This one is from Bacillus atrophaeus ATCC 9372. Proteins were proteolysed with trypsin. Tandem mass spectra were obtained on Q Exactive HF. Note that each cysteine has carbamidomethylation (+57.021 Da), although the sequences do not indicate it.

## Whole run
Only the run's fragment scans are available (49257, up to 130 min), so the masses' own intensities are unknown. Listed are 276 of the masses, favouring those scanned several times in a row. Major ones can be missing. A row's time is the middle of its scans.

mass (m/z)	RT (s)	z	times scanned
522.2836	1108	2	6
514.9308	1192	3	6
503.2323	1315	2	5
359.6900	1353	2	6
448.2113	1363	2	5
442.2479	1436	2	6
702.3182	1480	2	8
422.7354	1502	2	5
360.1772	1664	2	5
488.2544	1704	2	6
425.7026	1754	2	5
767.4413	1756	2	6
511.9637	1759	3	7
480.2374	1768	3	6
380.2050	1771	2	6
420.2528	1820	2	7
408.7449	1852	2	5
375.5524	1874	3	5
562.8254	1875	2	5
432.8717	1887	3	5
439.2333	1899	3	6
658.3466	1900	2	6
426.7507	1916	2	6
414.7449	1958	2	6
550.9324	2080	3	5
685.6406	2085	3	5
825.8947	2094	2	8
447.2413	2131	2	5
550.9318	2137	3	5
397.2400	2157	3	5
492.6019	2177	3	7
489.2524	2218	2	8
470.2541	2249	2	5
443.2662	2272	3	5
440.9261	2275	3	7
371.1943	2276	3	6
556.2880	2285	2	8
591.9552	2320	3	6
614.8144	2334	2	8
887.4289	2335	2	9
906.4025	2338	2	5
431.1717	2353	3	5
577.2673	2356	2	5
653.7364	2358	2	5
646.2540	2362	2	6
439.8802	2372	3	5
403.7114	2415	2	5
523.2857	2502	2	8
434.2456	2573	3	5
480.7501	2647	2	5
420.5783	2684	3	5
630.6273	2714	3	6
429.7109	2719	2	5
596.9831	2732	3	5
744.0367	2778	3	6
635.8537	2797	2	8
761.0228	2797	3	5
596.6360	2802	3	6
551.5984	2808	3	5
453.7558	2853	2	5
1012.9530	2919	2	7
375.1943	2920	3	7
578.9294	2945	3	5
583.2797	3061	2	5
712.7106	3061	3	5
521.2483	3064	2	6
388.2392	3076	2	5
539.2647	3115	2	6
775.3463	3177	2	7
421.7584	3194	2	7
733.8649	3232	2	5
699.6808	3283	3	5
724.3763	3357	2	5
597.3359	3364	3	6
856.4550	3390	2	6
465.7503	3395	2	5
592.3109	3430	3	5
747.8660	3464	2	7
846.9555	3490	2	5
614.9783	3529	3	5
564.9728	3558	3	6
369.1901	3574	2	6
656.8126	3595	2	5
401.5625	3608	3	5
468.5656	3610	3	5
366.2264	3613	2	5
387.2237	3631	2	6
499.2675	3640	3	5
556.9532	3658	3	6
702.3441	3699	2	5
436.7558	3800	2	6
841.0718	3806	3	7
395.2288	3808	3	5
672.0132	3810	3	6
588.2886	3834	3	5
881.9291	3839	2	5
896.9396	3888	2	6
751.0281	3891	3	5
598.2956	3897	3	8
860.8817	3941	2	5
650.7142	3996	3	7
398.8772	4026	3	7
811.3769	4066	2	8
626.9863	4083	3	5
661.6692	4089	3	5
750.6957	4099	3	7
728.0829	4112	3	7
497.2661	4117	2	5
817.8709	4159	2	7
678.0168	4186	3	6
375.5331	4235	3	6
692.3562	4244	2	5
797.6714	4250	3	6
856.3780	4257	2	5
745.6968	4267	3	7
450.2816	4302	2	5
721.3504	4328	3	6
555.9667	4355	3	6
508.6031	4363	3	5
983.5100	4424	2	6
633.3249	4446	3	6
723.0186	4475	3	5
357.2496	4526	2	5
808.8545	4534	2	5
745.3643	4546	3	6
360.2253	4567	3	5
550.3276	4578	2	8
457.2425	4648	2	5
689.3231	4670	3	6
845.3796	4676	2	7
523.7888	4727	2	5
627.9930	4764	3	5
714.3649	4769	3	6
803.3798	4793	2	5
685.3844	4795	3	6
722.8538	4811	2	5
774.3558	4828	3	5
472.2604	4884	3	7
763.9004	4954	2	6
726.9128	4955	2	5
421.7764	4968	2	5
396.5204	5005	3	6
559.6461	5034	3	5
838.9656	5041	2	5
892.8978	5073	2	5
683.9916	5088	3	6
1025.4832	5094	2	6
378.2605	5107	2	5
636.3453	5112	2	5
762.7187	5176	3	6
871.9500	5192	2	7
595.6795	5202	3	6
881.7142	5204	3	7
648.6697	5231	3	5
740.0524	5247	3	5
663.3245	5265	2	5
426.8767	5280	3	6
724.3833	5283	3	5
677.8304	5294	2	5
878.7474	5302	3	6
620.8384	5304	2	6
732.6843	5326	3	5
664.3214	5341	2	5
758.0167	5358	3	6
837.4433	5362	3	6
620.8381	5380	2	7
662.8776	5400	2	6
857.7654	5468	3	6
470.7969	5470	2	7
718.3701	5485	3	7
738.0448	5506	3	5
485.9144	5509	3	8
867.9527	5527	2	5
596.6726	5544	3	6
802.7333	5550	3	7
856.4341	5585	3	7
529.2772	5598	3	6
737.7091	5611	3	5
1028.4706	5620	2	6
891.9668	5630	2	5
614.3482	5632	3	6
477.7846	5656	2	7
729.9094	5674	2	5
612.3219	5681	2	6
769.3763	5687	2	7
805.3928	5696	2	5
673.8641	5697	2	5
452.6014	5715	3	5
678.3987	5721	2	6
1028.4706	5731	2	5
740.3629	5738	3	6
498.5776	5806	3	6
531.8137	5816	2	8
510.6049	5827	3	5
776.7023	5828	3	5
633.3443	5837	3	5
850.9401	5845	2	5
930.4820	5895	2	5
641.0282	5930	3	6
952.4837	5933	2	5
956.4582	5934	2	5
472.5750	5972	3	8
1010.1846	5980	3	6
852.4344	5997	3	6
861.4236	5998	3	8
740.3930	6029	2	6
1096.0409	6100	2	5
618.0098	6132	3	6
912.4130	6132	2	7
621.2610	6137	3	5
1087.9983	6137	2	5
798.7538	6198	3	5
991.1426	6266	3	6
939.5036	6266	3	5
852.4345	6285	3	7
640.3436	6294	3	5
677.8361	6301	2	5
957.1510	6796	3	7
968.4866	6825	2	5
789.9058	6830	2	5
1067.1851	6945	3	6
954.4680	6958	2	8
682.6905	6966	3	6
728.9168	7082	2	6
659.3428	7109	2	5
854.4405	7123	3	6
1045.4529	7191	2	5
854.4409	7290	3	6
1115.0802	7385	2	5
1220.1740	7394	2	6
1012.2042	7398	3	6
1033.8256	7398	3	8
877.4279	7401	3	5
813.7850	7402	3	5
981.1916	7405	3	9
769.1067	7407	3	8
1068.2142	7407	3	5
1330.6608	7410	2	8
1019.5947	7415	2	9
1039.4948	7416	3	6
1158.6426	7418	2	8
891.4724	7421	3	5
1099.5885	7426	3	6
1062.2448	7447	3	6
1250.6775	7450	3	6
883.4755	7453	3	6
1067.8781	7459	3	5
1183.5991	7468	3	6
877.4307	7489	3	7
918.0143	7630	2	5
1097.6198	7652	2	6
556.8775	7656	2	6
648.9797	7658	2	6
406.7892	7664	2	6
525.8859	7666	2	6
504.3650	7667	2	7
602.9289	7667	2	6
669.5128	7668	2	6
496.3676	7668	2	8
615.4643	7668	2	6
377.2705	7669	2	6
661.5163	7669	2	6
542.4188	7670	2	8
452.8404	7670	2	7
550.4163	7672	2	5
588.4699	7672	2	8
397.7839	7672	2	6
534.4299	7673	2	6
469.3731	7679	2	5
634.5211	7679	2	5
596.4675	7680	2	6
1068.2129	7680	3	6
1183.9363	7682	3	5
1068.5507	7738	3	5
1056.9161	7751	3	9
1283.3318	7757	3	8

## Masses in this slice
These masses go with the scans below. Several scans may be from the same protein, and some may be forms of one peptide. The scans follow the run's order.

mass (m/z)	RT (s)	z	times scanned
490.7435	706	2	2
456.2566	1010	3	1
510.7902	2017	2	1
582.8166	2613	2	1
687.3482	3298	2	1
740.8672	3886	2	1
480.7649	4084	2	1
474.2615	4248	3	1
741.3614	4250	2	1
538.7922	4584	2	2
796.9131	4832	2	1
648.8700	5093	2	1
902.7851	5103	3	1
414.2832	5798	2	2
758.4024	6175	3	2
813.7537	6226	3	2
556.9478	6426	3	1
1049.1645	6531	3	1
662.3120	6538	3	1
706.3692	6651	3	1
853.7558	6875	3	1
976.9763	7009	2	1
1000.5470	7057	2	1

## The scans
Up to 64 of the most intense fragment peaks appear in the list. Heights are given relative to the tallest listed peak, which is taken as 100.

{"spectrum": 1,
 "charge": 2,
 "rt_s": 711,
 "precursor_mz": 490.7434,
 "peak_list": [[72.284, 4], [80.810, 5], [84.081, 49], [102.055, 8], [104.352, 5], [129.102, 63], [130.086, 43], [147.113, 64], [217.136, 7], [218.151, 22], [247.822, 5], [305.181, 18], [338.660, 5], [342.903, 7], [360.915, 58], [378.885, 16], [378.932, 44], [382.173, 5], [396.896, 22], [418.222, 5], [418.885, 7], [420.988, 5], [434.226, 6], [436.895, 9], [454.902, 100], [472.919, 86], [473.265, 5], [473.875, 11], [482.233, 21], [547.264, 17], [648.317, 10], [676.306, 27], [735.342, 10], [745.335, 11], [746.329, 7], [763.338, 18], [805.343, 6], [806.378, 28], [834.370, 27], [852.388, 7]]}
Rank 1: RFNEESAK [0.99]
Peak assignments:
mz,ion
84.081,imm. K-NH3
102.055,imm. E
129.102,y1-H2O
130.086,y1-NH3
147.113,y1
218.151,y2
305.181,y3
338.660,b5^2
382.173,b6^2
418.222,b3
434.226,y4
482.233,prec-NH3^2
547.264,b4
676.306,b5
735.342,a6
745.335,b6-H2O
763.338,b6
806.378,y7-H2O
834.370,b7

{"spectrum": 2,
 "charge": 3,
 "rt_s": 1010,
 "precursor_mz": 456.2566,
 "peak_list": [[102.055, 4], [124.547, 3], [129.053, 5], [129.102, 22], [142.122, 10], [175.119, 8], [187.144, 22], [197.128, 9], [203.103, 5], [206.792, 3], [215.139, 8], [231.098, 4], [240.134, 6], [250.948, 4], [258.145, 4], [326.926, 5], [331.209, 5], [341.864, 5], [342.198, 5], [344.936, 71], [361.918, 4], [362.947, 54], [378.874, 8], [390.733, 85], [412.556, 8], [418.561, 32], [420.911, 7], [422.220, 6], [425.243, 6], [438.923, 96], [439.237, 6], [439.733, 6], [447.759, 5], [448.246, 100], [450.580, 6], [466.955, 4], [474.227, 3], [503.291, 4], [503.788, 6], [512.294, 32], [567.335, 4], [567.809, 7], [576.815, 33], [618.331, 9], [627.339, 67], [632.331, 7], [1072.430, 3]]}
Rank 1: ITEKN(+0.98)GRVHVGR [0.99]
Peak assignments:
mz,ion
102.055,imm. E
175.119,y1
187.144,a2
197.128,b2-H2O
203.103,int TE-CO
215.139,b2
231.098,int TE
240.134,int EK-H2O
258.145,int EK
331.209,y3
341.864,y9^3
342.198,y9^3 isotope
390.733,y7^2
418.561,y11^3
439.733,y8-NH3^2
448.246,y8^2
450.580,prec-NH3^3
512.294,y9^2
567.335,y5
567.809,y10-H2O^2
576.815,y10^2
618.331,y11-H2O^2
627.339,y11^2

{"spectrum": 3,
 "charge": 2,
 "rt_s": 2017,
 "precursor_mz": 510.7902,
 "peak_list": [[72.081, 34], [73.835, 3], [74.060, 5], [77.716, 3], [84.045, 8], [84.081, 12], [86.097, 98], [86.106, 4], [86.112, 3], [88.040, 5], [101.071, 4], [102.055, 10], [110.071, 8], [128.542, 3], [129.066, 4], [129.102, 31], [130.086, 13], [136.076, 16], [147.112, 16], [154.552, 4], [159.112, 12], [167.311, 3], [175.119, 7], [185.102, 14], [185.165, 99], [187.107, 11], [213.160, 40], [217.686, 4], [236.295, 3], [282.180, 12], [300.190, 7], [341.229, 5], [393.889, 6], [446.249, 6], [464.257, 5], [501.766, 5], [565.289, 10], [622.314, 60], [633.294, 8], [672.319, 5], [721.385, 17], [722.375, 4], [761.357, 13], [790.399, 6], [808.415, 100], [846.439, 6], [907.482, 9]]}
Rank 1: IVSVGTTSTR [0.99]
Peak assignments:
mz,ion
72.081,imm. V
74.060,imm. T
86.097,imm. L/I
159.112,int VS-CO
175.119,y1
185.165,a2
187.107,int VS
213.160,b2
282.180,b3-H2O
300.190,b3
565.289,y5
622.314,y6
721.385,y7
790.399,y8-H2O
808.415,y8
907.482,y9

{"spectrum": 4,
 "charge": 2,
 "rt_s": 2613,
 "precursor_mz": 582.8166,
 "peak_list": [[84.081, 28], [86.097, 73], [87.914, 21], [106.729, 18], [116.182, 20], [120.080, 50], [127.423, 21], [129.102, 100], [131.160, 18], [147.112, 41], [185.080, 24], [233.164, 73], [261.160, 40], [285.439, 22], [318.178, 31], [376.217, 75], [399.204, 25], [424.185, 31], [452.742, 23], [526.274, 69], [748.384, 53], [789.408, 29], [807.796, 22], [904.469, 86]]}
Rank 1: LFGVKEDTGAK [0.99]
Peak assignments:
mz,ion
84.081,imm. K-NH3
86.097,imm. L/I
120.080,imm. F
129.102,y1-H2O
147.112,y1
233.164,a2
261.160,b2
318.178,b3
376.217,y4
452.742,y9^2
526.274,y10^2
748.384,y7
789.408,b7
904.469,y9

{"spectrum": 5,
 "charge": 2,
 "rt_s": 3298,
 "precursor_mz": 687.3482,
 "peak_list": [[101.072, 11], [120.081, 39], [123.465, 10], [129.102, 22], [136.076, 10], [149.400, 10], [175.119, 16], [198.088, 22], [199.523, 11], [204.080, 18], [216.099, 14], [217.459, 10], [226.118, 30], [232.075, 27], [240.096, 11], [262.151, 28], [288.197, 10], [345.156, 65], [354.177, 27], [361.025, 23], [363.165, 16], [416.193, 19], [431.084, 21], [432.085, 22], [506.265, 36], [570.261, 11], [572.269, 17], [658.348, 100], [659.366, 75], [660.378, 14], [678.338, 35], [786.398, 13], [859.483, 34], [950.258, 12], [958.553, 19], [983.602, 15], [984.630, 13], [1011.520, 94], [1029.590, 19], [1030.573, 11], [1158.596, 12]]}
Rank 1: QSFPQQPGIESR [0.90]
Peak assignments:
mz,ion
101.072,a1
120.081,imm. F
175.119,y1
198.088,b2-H2O
216.099,b2
226.118,int PQ
262.151,y2
345.156,b3-H2O
354.177,int PQQ
363.165,b3
506.265,y9^2
570.261,b5-H2O
658.348,y6
678.338,prec-H2O^2
786.398,y7
1011.520,y9
1158.596,y10
Probably co-isolated: CALAVSIPGKETK (2+, m/z 687.38): b2 232.075, b4 416.193, y8 859.483, y9 958.553, y10 1029.590

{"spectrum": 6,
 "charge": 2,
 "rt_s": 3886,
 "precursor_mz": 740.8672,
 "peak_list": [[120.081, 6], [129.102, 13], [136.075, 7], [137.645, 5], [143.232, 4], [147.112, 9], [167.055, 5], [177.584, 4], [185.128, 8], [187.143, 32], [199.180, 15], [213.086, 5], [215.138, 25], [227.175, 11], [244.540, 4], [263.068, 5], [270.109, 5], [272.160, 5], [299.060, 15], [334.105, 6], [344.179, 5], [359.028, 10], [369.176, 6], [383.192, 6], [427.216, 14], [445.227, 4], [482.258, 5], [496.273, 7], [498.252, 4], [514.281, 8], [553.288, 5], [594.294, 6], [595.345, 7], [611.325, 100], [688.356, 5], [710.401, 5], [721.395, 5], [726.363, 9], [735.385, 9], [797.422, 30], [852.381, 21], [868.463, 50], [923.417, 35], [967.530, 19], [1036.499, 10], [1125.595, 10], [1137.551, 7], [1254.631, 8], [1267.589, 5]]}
Rank 1: TLETIAGENNGSFK [0.90]
Peak assignments:
mz,ion
120.081,imm. F
129.102,y1-H2O
147.112,y1
187.143,a2
215.138,b2
344.179,b3
427.216,b4-H2O
445.227,b4
852.381,y8
923.417,y9
1036.499,y10
1137.551,y11
Probably co-isolated: ILEGTVASVPPQGGR (2+, m/z 740.91): b2 227.175, b5 514.281, y6 611.325, y8 797.422, y9 868.463, y10 967.530, y12 1125.595, y13 1254.631

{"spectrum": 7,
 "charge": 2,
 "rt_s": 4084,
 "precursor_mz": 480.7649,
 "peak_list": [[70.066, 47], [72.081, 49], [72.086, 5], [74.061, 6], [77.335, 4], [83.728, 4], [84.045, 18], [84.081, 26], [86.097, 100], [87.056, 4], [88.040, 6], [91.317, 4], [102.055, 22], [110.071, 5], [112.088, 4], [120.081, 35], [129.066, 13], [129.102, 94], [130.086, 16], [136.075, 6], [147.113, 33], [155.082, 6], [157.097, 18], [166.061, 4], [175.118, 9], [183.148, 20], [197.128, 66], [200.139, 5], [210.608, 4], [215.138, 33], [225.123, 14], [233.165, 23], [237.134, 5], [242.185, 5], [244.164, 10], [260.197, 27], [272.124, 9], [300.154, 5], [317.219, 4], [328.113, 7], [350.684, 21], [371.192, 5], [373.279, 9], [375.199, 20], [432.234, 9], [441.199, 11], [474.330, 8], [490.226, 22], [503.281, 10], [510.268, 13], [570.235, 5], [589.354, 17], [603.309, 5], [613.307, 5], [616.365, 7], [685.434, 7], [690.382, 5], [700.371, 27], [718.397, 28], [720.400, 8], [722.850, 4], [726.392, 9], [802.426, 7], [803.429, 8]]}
Rank 1: EIEDTILK [0.99]
Peak assignments:
mz,ion
74.061,imm. T
84.045,imm. E-H2O
84.081,imm. K-NH3
86.097,imm. L/I
88.040,imm. D
102.055,a1
129.102,y1-H2O
130.086,y1-NH3
147.113,y1
215.138,a2
225.123,b2-H2O
242.185,y2-H2O
260.197,y2
373.279,y3
474.330,y4
570.235,b5-H2O
589.354,y5
718.397,y6
Probably co-isolated: GVDALADAVK (2+, m/z 479.76): b2 157.097, b3 272.124, y3 317.219, y5 503.281, y6 616.365, y8 802.426

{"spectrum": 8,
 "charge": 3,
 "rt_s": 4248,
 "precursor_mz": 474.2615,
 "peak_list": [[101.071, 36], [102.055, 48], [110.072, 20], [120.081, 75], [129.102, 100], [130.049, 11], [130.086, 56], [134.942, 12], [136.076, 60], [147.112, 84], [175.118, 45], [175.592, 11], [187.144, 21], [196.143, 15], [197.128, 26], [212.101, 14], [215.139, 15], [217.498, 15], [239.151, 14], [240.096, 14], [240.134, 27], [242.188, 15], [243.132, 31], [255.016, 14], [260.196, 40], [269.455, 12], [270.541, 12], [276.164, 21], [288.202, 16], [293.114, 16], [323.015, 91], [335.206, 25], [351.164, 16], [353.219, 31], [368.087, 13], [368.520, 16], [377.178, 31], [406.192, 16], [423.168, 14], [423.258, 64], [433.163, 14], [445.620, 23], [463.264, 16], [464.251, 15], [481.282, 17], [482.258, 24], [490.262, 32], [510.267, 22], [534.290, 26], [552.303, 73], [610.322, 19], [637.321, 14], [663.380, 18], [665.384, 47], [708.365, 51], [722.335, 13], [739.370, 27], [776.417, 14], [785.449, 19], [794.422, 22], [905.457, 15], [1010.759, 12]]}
Rank 1: QKLEQELEYLK [0.99]
Peak assignments:
mz,ion
101.071,a1
102.055,imm. E
129.102,y1-H2O
130.086,y1-NH3
136.076,imm. Y
147.112,y1
215.139,int LE-CO
239.151,b2-H2O
240.134,b2-NH3
242.188,y2-H2O
243.132,int LE
260.196,y2
293.114,int EY
353.219,b3-NH3
423.258,y3
482.258,b4-NH3
534.290,y4-H2O
552.303,y4
610.322,b5-NH3
665.384,y5
776.417,y6-H2O
794.422,y6
905.457,y7-NH3

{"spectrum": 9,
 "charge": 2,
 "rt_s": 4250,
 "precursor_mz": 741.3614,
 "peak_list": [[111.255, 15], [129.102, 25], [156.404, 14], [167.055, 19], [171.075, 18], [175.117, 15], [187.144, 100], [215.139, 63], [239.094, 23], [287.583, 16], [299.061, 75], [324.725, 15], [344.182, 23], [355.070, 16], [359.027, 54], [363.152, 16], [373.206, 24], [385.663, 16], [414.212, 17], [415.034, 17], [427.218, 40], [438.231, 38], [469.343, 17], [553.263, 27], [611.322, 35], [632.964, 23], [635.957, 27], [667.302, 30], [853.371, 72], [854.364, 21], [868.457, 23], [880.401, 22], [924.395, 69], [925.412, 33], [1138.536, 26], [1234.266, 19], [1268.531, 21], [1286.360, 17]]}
Relative to scan 6, this peptide measures about 0.99 Da heavier. Shared peaks include that scan's b2 and b3. Moved by the same mass: scan 6's y8 to 853.371, y9 to 924.395, y11 to 1138.536.
Rank 1: TLETIAGENN(+0.98)GSFK [0.98]
Peak assignments:
mz,ion
129.102,y1-H2O
187.144,a2
215.139,b2
344.182,b3
427.218,b4-H2O
438.231,y4
553.263,y5
667.302,y6
853.371,y8
924.395,y9
1138.536,y11

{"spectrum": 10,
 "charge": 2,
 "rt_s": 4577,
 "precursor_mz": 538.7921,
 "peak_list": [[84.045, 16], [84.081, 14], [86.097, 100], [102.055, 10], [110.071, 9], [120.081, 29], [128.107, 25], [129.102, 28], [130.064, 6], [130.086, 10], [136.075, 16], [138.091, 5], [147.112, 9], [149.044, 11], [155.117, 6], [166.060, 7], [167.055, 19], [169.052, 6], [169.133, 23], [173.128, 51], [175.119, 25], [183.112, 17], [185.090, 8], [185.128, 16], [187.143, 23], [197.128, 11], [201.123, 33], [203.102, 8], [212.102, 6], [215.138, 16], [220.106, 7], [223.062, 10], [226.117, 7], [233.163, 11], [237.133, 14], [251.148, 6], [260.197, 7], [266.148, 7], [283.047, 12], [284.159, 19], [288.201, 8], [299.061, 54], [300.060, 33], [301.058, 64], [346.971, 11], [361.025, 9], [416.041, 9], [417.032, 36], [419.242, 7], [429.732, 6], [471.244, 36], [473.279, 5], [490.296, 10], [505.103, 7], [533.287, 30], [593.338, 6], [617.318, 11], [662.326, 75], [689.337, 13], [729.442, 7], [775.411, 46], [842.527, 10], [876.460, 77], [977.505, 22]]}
Rank 1: VTTLENMIR [0.99]
Peak assignments:
mz,ion
84.045,imm. E-H2O
86.097,imm. L/I
102.055,imm. E
173.128,a2
175.119,y1
183.112,b2-H2O
185.090,int TT-H2O
187.143,int TL-CO
197.128,int TL-H2O
201.123,b2
203.102,int TT
215.138,int TL
284.159,b3-H2O
288.201,y2
419.242,y3
429.732,y7-H2O^2
533.287,y4
662.326,y5
775.411,y6
876.460,y7
977.505,y8

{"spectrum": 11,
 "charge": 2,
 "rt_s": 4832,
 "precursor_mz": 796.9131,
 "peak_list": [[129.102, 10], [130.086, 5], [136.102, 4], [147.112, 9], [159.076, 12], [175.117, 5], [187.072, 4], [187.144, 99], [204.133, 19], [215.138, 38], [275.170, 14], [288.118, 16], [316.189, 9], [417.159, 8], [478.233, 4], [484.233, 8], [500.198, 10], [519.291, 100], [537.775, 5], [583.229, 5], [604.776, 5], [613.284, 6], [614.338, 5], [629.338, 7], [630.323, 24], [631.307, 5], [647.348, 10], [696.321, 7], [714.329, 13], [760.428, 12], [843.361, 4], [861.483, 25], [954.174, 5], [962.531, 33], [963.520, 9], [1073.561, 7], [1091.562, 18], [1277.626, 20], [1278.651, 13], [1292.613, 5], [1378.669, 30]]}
Rank 1: TITGEETTLQPFAGK [0.99]
Peak assignments:
mz,ion
129.102,y1-H2O
130.086,y1-NH3
147.112,y1
159.076,int TG
187.072,int GE
187.144,a2
204.133,y2
215.138,b2
275.170,y3
288.118,int TGE
316.189,b3
417.159,int TGEE
484.233,b5-H2O
519.291,y5
537.775,y10-NH3^2
613.284,b6-H2O
630.323,y6-NH3
647.348,y6
714.329,b7-H2O
760.428,y7
861.483,y8
962.531,y9
1073.561,y10-H2O
1091.562,y10
1277.626,y12
1378.669,y13

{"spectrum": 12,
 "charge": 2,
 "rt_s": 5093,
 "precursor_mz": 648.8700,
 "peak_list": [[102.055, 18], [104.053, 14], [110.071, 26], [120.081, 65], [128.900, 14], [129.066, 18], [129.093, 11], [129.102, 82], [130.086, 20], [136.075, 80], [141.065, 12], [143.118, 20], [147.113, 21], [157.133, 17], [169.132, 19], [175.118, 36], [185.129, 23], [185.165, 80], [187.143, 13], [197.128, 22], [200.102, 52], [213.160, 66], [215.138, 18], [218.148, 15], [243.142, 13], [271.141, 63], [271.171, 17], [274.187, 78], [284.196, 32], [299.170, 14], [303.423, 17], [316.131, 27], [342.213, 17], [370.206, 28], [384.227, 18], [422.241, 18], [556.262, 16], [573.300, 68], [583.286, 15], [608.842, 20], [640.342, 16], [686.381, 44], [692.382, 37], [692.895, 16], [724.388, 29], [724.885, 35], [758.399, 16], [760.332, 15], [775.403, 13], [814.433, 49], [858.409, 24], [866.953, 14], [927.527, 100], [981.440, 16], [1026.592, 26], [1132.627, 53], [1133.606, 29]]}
Rank 1: AGAAVLQLPSDVR [0.99]
Peak assignments:
mz,ion
129.066,b2
175.118,y1
200.102,b3
271.141,b4
274.187,y2
284.196,int AVL
299.170,int GAAV
342.213,a5
370.206,b5
573.300,y5
686.381,y6
814.433,y7
927.527,y8
1026.592,y9

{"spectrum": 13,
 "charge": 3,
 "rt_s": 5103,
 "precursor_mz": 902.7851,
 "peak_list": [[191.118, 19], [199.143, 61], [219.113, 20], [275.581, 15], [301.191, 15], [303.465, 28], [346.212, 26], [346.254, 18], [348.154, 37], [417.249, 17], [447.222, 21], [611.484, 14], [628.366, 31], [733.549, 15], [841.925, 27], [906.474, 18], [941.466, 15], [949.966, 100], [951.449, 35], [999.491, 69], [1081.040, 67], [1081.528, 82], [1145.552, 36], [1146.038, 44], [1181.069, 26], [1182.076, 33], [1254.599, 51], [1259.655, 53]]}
Rank 1: VVFAEYVSEATNHPNYEKPIEAAK [0.90]
Peak assignments:
mz,ion
191.118,int FA-CO
199.143,b2
219.113,int FA
346.212,b3
348.154,int FAE
417.249,b4
447.222,int VFAE
628.366,y6
841.925,y15^2
949.966,y17^2
999.491,y18^2
1081.040,y19^2
1145.552,y20^2
1181.069,y21^2
1254.599,y22^2
1259.655,y11

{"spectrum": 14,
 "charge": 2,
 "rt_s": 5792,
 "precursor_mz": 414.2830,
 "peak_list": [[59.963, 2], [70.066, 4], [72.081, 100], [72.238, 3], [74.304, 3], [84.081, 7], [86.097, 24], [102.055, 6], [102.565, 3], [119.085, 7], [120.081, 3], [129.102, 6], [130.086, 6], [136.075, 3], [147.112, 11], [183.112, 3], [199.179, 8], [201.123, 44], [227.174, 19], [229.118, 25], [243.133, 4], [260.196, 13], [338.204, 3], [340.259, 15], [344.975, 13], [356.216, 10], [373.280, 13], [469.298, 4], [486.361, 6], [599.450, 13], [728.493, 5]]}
Rank 1: VELLLLK [0.99]
Peak assignments:
mz,ion
72.081,imm. V
84.081,imm. K-NH3
86.097,imm. L/I
102.055,imm. E
129.102,y1-H2O
130.086,y1-NH3
147.112,y1
199.179,int LL-CO
201.123,a2
227.174,int LL
229.118,b2
243.133,int EL
260.196,y2
338.204,int ELL-H2O
340.259,int LLL
356.216,int ELL
373.280,y3
469.298,int ELLL
486.361,y4
599.450,y5
728.493,y6

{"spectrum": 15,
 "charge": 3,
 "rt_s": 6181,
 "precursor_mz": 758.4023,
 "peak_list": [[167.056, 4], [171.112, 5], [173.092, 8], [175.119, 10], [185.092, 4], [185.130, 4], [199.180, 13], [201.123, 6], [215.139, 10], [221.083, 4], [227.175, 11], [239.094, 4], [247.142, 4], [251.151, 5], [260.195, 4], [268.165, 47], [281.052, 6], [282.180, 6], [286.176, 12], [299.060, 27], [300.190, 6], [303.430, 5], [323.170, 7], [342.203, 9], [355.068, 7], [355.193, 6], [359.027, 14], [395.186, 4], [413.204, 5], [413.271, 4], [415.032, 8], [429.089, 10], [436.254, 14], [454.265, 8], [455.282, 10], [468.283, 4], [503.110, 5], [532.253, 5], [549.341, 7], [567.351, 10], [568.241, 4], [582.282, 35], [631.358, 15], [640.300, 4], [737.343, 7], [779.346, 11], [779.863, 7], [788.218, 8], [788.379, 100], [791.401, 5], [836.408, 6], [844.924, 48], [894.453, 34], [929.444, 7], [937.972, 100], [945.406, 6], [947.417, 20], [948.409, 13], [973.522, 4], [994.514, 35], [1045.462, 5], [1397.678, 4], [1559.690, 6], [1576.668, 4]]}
Rank 1: ATIISVIPSIDTGVCDAQTRR [0.90]
Peak assignments:
mz,ion
173.092,b2
175.119,y1
185.092,int PS
199.180,int II-CO
201.123,int IS
215.139,int TI
227.175,int II
268.165,b3-H2O
282.180,int ISV-H2O
286.176,b3
300.190,int ISV
413.204,int PSID
468.283,b5-H2O
567.351,b6-H2O
582.282,y10^2
631.358,y5
779.863,y14-NH3^2
788.379,y14^2
836.408,y15-NH3^2
844.924,y15^2
894.453,y16^2
937.972,y17^2
994.514,y18^2

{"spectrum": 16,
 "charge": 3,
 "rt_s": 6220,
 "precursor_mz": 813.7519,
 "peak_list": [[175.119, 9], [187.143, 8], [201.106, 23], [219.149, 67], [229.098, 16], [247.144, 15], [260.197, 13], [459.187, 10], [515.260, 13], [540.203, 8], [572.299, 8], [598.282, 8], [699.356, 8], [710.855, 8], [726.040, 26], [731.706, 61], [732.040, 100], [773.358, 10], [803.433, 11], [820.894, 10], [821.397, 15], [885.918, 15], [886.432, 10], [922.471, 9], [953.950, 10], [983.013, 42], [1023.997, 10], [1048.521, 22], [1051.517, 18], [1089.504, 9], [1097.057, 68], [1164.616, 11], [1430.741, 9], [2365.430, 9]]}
Rank 1: VFPMTEEGKQKLEQELEYLK [0.90]
Peak assignments:
mz,ion
201.106,int PM-CO
219.149,a2
229.098,int PM
247.144,b2
260.197,y2
459.187,int PMTE
699.356,y17^3
731.706,y18^3
732.040,y18^3 isotope
803.433,y13^2
922.471,y7
983.013,y16^2
1048.521,y17^2
1051.517,y8
1097.057,y18^2
1164.616,y9

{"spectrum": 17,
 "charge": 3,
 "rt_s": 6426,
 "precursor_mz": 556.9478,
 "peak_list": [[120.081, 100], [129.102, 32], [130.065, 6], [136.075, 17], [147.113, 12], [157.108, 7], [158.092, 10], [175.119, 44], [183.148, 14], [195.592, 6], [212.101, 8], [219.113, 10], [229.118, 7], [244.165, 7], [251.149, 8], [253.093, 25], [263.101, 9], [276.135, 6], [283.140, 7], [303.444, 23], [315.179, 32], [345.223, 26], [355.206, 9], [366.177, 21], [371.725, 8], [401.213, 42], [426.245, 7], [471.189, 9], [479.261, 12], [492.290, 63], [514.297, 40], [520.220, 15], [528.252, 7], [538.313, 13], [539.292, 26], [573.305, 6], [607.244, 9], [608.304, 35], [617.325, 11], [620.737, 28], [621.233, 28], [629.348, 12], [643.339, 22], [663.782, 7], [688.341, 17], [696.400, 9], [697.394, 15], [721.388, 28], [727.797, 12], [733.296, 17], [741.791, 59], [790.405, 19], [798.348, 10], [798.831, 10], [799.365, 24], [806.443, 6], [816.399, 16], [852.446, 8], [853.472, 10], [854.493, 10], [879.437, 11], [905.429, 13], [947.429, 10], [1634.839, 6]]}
Rank 1: M(+15.99)KVELFDFELPER [0.99]
Peak assignments:
mz,ion
120.081,imm. F
157.108,y1-H2O
158.092,y1-NH3
175.119,y1
276.135,b2
401.213,y3
514.297,y4
617.325,b5
643.339,y5
688.341,y11-H2O^2
790.405,y6
879.437,b7
905.429,y7

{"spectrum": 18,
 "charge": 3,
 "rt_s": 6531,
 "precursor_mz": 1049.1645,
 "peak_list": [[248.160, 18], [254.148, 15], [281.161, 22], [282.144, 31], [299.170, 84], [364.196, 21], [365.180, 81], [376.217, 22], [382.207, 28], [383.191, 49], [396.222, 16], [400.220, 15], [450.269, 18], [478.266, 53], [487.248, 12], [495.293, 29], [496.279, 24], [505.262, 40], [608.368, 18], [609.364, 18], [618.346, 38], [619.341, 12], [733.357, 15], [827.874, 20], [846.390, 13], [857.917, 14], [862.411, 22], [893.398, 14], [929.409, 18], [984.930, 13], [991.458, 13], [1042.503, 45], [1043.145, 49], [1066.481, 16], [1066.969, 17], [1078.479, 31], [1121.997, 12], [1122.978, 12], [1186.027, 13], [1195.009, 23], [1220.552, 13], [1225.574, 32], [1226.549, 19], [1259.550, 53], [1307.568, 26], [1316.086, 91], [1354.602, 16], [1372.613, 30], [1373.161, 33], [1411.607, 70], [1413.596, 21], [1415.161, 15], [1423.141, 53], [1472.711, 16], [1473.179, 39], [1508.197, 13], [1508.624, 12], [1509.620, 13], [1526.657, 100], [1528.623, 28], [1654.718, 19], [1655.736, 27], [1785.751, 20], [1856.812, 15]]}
Rank 1: unassigned

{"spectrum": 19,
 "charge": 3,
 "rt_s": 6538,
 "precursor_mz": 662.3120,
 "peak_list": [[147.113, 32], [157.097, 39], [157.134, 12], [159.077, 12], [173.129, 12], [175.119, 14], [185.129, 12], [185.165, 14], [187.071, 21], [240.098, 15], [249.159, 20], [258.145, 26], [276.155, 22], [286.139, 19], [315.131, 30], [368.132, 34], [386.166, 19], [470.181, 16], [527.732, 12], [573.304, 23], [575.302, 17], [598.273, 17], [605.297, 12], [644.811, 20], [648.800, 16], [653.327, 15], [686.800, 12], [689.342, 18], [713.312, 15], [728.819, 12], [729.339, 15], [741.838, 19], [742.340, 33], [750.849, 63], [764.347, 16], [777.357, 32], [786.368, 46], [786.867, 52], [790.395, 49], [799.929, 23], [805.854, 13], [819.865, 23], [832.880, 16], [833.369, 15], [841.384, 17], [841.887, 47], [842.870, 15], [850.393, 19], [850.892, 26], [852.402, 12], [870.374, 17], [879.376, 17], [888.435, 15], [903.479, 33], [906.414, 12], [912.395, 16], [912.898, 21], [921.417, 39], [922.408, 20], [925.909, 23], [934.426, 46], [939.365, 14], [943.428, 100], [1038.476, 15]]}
Rank 1: VGEQAPDFTVLTNGLEEK with a calcium ion in place of two protons (+37.947 Da); the site is not settled [0.90]
Peak assignments:
mz,ion
147.113,y1
157.097,b2
159.077,int GE-CO
187.071,int GE
258.145,a3
276.155,y2
286.139,b3
315.131,int GEQ
386.166,int GEQA
575.302,y5
689.342,y6
741.838,y13-H2O^2
742.340,y13-NH3^2
750.849,y13^2
777.357,y14-H2O^2
786.368,y14^2
786.867,y14^2 isotope
790.395,y7
841.384,y15-H2O^2
841.887,y15-NH3^2
850.393,y15^2
850.892,y15^2 isotope
903.479,y8
934.426,y17-H2O^2
943.428,y17^2

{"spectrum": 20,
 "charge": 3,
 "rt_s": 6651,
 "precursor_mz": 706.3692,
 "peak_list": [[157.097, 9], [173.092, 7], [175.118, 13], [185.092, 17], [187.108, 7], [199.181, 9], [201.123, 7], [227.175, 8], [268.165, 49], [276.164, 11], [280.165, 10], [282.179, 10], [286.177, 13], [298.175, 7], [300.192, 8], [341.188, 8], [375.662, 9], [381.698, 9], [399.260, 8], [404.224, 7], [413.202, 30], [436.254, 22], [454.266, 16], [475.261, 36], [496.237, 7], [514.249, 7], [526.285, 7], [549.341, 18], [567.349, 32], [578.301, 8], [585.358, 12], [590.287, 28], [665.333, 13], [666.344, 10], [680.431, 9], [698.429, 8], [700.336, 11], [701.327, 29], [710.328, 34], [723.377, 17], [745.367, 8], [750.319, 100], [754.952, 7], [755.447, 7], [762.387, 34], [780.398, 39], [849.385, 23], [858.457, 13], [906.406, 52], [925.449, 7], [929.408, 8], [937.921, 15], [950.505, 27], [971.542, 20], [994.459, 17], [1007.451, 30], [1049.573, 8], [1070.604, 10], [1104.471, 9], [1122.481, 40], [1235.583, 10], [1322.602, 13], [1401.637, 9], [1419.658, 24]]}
Against scan 15, the neutral mass is about 156.10 Da lighter. The peaks in common include scan 15's b2, b3 and y1. Shifted by that mass, divided by the ion's charge: that scan's y5 to 475.261 (y4 here), y14^2 to 710.328 (y13^2 here).
Rank 1: ATIISVIPSIDTGVCDAQTR [0.99]
Peak assignments:
mz,ion
157.097,int GV
173.092,b2
175.118,y1
185.092,int PS
187.108,int SV
199.181,int II-CO
201.123,int IS
227.175,int II
268.165,b3-H2O
276.164,y2
280.165,int IPS-H2O
282.179,int ISV-H2O
286.177,b3
298.175,int IPS
300.192,int ISV
375.662,y6^2
399.260,b4
404.224,y3
413.202,int PSID
475.261,y4
514.249,int PSIDT
567.349,b6-H2O
585.358,b6
590.287,y5
680.431,b7-H2O
701.327,y13-H2O^2
710.328,y13^2
750.319,y6
849.385,y7
906.406,y8
1007.451,y9
1104.471,y10-H2O
1122.481,y10
1322.602,y12
1401.637,y13-H2O
1419.658,y13
Probably co-isolated: IKSDSDVLLVVGIGGSYLGAR (3+, m/z 707.06): y7 723.377, b7 745.367, y8 780.398, b8 858.457, y10 950.505, b9 971.542, y11 1049.573, b10 1070.604

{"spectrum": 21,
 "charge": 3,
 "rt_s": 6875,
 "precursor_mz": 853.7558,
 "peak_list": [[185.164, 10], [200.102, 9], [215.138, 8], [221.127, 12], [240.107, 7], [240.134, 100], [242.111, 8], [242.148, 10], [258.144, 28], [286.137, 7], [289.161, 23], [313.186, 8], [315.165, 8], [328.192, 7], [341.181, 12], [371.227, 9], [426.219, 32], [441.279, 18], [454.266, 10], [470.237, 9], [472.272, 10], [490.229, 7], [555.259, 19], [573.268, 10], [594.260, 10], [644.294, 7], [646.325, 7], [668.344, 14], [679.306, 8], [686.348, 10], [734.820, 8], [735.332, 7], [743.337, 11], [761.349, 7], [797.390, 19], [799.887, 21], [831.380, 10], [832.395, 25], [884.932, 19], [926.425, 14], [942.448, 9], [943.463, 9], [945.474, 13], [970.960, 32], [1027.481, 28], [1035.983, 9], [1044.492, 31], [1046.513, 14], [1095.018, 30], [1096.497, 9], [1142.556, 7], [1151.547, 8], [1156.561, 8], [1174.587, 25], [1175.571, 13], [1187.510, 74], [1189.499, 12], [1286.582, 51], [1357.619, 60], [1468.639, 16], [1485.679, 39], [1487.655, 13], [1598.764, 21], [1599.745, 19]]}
Rank 1: GTVLTFGDGLLQAVCTEELEHGGR [0.99]
Peak assignments:
mz,ion
215.138,int LT
240.134,b3-H2O
242.148,int LQ
258.144,b3
286.137,int DGL
289.161,y3
313.186,int LQA
371.227,b4
426.219,y4
454.266,b5-H2O
472.272,b5
555.259,y5
594.260,y10^2
668.344,y6
679.306,y12^2
734.820,y13-NH3^2
743.337,y13^2
797.390,y7
799.887,y14^2
884.932,y16^2
926.425,y8
942.448,y17^2
970.960,y18^2
1027.481,y9
1035.983,y19-NH3^2
1044.492,y19^2
1095.018,y20^2
1142.556,y21-H2O^2
1151.547,y21^2
1187.510,y10
1286.582,y11
1357.619,y12
1468.639,y13-NH3
1485.679,y13
1598.764,y14
Probably co-isolated: AQKLPLADTFADIGATIADNFHTK (3+, m/z 853.45): b2 200.102, b4 441.279, y5 646.325, y7 832.395, y8 945.474, y11 1174.587

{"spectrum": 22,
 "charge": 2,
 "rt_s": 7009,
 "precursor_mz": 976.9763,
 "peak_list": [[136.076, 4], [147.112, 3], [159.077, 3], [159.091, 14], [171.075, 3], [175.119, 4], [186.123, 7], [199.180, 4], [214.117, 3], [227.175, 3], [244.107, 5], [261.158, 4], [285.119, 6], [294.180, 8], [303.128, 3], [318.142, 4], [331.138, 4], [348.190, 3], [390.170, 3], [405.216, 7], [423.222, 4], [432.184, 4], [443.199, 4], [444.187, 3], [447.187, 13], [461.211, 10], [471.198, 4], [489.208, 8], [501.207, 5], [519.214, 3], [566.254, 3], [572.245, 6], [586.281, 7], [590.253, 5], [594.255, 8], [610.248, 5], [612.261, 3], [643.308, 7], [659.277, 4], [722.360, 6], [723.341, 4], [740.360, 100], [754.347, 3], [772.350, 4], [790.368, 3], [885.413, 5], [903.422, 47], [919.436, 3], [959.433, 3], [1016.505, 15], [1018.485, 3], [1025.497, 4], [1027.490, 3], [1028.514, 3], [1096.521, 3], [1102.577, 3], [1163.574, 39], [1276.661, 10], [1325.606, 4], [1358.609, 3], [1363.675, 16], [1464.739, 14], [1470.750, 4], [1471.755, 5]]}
Rank 1: ASSGWTSIFIYPGYEFK [0.99]
Peak assignments:
mz,ion
136.076,imm. Y
147.112,y1
159.077,b2
159.091,imm. W
244.107,int GW
261.158,int IF
285.119,b4-H2O
294.180,y2
303.128,b4
318.142,int YPG
331.138,int SGW
348.190,int SIF
405.216,y3-H2O
423.222,y3
432.184,int SGWT
447.187,int PGYE
461.211,a5
471.198,b5-H2O
489.208,b5
572.245,b6-H2O
586.281,y4
590.253,b6
594.255,int PGYEF
643.308,y5
659.277,b7-H2O
740.360,y6
790.368,b8
885.413,y7-H2O
903.422,y7
919.436,b9-H2O
1016.505,y8
1163.574,y9
1276.661,y10
1464.739,y12

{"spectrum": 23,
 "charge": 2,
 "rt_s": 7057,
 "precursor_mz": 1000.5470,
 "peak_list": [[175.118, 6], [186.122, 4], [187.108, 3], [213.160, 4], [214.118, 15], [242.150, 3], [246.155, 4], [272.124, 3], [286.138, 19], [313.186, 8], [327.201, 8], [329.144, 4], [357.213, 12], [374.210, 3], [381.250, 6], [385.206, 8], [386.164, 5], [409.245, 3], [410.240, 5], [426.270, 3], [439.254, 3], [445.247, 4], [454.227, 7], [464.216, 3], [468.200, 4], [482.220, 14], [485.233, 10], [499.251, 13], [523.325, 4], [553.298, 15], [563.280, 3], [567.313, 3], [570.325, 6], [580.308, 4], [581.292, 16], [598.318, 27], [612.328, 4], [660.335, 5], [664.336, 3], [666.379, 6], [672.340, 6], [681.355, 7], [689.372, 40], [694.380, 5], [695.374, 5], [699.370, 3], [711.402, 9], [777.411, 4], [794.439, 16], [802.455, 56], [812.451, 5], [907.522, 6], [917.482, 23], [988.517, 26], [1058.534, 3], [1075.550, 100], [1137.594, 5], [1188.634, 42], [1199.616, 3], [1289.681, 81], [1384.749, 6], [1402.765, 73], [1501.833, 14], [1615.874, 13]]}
Rank 1: LGDVNVLTISADLPFAQAR [0.99]
Peak assignments:
mz,ion
175.118,y1
186.122,int VN-CO
213.160,int VL
214.118,int VN
246.155,y2
272.124,int GDV
286.138,b3
313.186,int VNV
327.201,int NVL
329.144,int DVN
357.213,a4
374.210,y3
385.206,b4
386.164,int GDVN
426.270,int VNVL
445.247,y4
482.220,b5-NH3
499.251,b5
570.325,a6
580.308,b6-H2O
581.292,b6-NH3
598.318,b6
672.340,y6-NH3
689.372,y6
694.380,b7-NH3
711.402,b7
794.439,b8-H2O
802.455,y7
812.451,b8
907.522,b9-H2O
917.482,y8
988.517,y9
1075.550,y10
1188.634,y11
1289.681,y12
1384.749,y13-H2O
1402.765,y13
1501.833,y14
1615.874,y15

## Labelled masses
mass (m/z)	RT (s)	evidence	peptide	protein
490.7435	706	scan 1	RFNEESAK	tpx
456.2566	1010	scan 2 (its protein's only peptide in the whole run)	ITEKN(+0.98)GRVHVGR	YodI (A0ABN3ZCR7) (rests on one peptide)
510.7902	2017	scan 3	IVSVGTTSTR	queA
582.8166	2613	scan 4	LFGVKEDTGAK	queA
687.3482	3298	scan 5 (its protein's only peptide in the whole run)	QSFPQQPGIESR	YqfQ (A0ABM5LZ92) (rests on one peptide)
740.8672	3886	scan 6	TLETIAGENNGSFK	queA
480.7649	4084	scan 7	EIEDTILK	Glutathione peroxidase (A0ABM5LXW4)
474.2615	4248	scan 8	QKLEQELEYLK	greA
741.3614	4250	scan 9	TLETIAGENN(+0.98)GSFK	queA
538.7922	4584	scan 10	VTTLENMIR	greA
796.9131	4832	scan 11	TITGEETTLQPFAGK	Glutathione peroxidase (A0ABM5LXW4)
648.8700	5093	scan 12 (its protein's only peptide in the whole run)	AGAAVLQLPSDVR	Glycosyl transferase family protein (A0ABN3ZDE4) (rests on one peptide)
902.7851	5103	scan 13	VVFAEYVSEATNHPNYEKPIEAAK	tpx
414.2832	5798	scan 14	VELLLLK	queA
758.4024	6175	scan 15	ATIISVIPSIDTGVCDAQTRR	tpx
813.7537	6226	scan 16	VFPMTEEGKQKLEQELEYLK	greA
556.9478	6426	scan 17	M(+15.99)KVELFDFELPER	queA
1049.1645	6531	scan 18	unknown	-
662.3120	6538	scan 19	VGEQAPDFTVLTNGLEEK, carrying a calcium ion in place of two protons (+37.947 Da) at an undetermined site	tpx
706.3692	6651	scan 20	ATIISVIPSIDTGVCDAQTR	tpx
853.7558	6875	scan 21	GTVLTFGDGLLQAVCTEELEHGGR	queA
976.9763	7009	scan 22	ASSGWTSIFIYPGYEFK	queA
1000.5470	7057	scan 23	LGDVNVLTISADLPFAQAR	tpx

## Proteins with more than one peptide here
- Scans 1, 13, 15, 19, 20 and 23: 6 peptides of Thiol peroxidase (tpx, A0ABM5M002). These scans cover residues 20-37, 46-92 and 140-163 of its 167 residues.
- Scans 3, 4, 6, 9, 14, 17, 21 and 22: 7 peptides of S-adenosylmethionine:tRNA ribosyltransferase-isomerase (queA, A0ABM5LZB6). These scans cover residues 1-13, 68-85, 105-128 and 249-289 of its 342 residues.
- Scans 7 and 11: 2 peptides of Glutathione peroxidase (BATR1942_08800, A0ABM5LXW4). These scans cover residues 10-24 and 149-156 of its 160 residues.
- Scans 8, 10 and 16: 3 peptides of Transcription elongation factor GreA (greA, A0ABM5LZL2). These scans cover residues 6-25 and 65-73 of its 158 residues.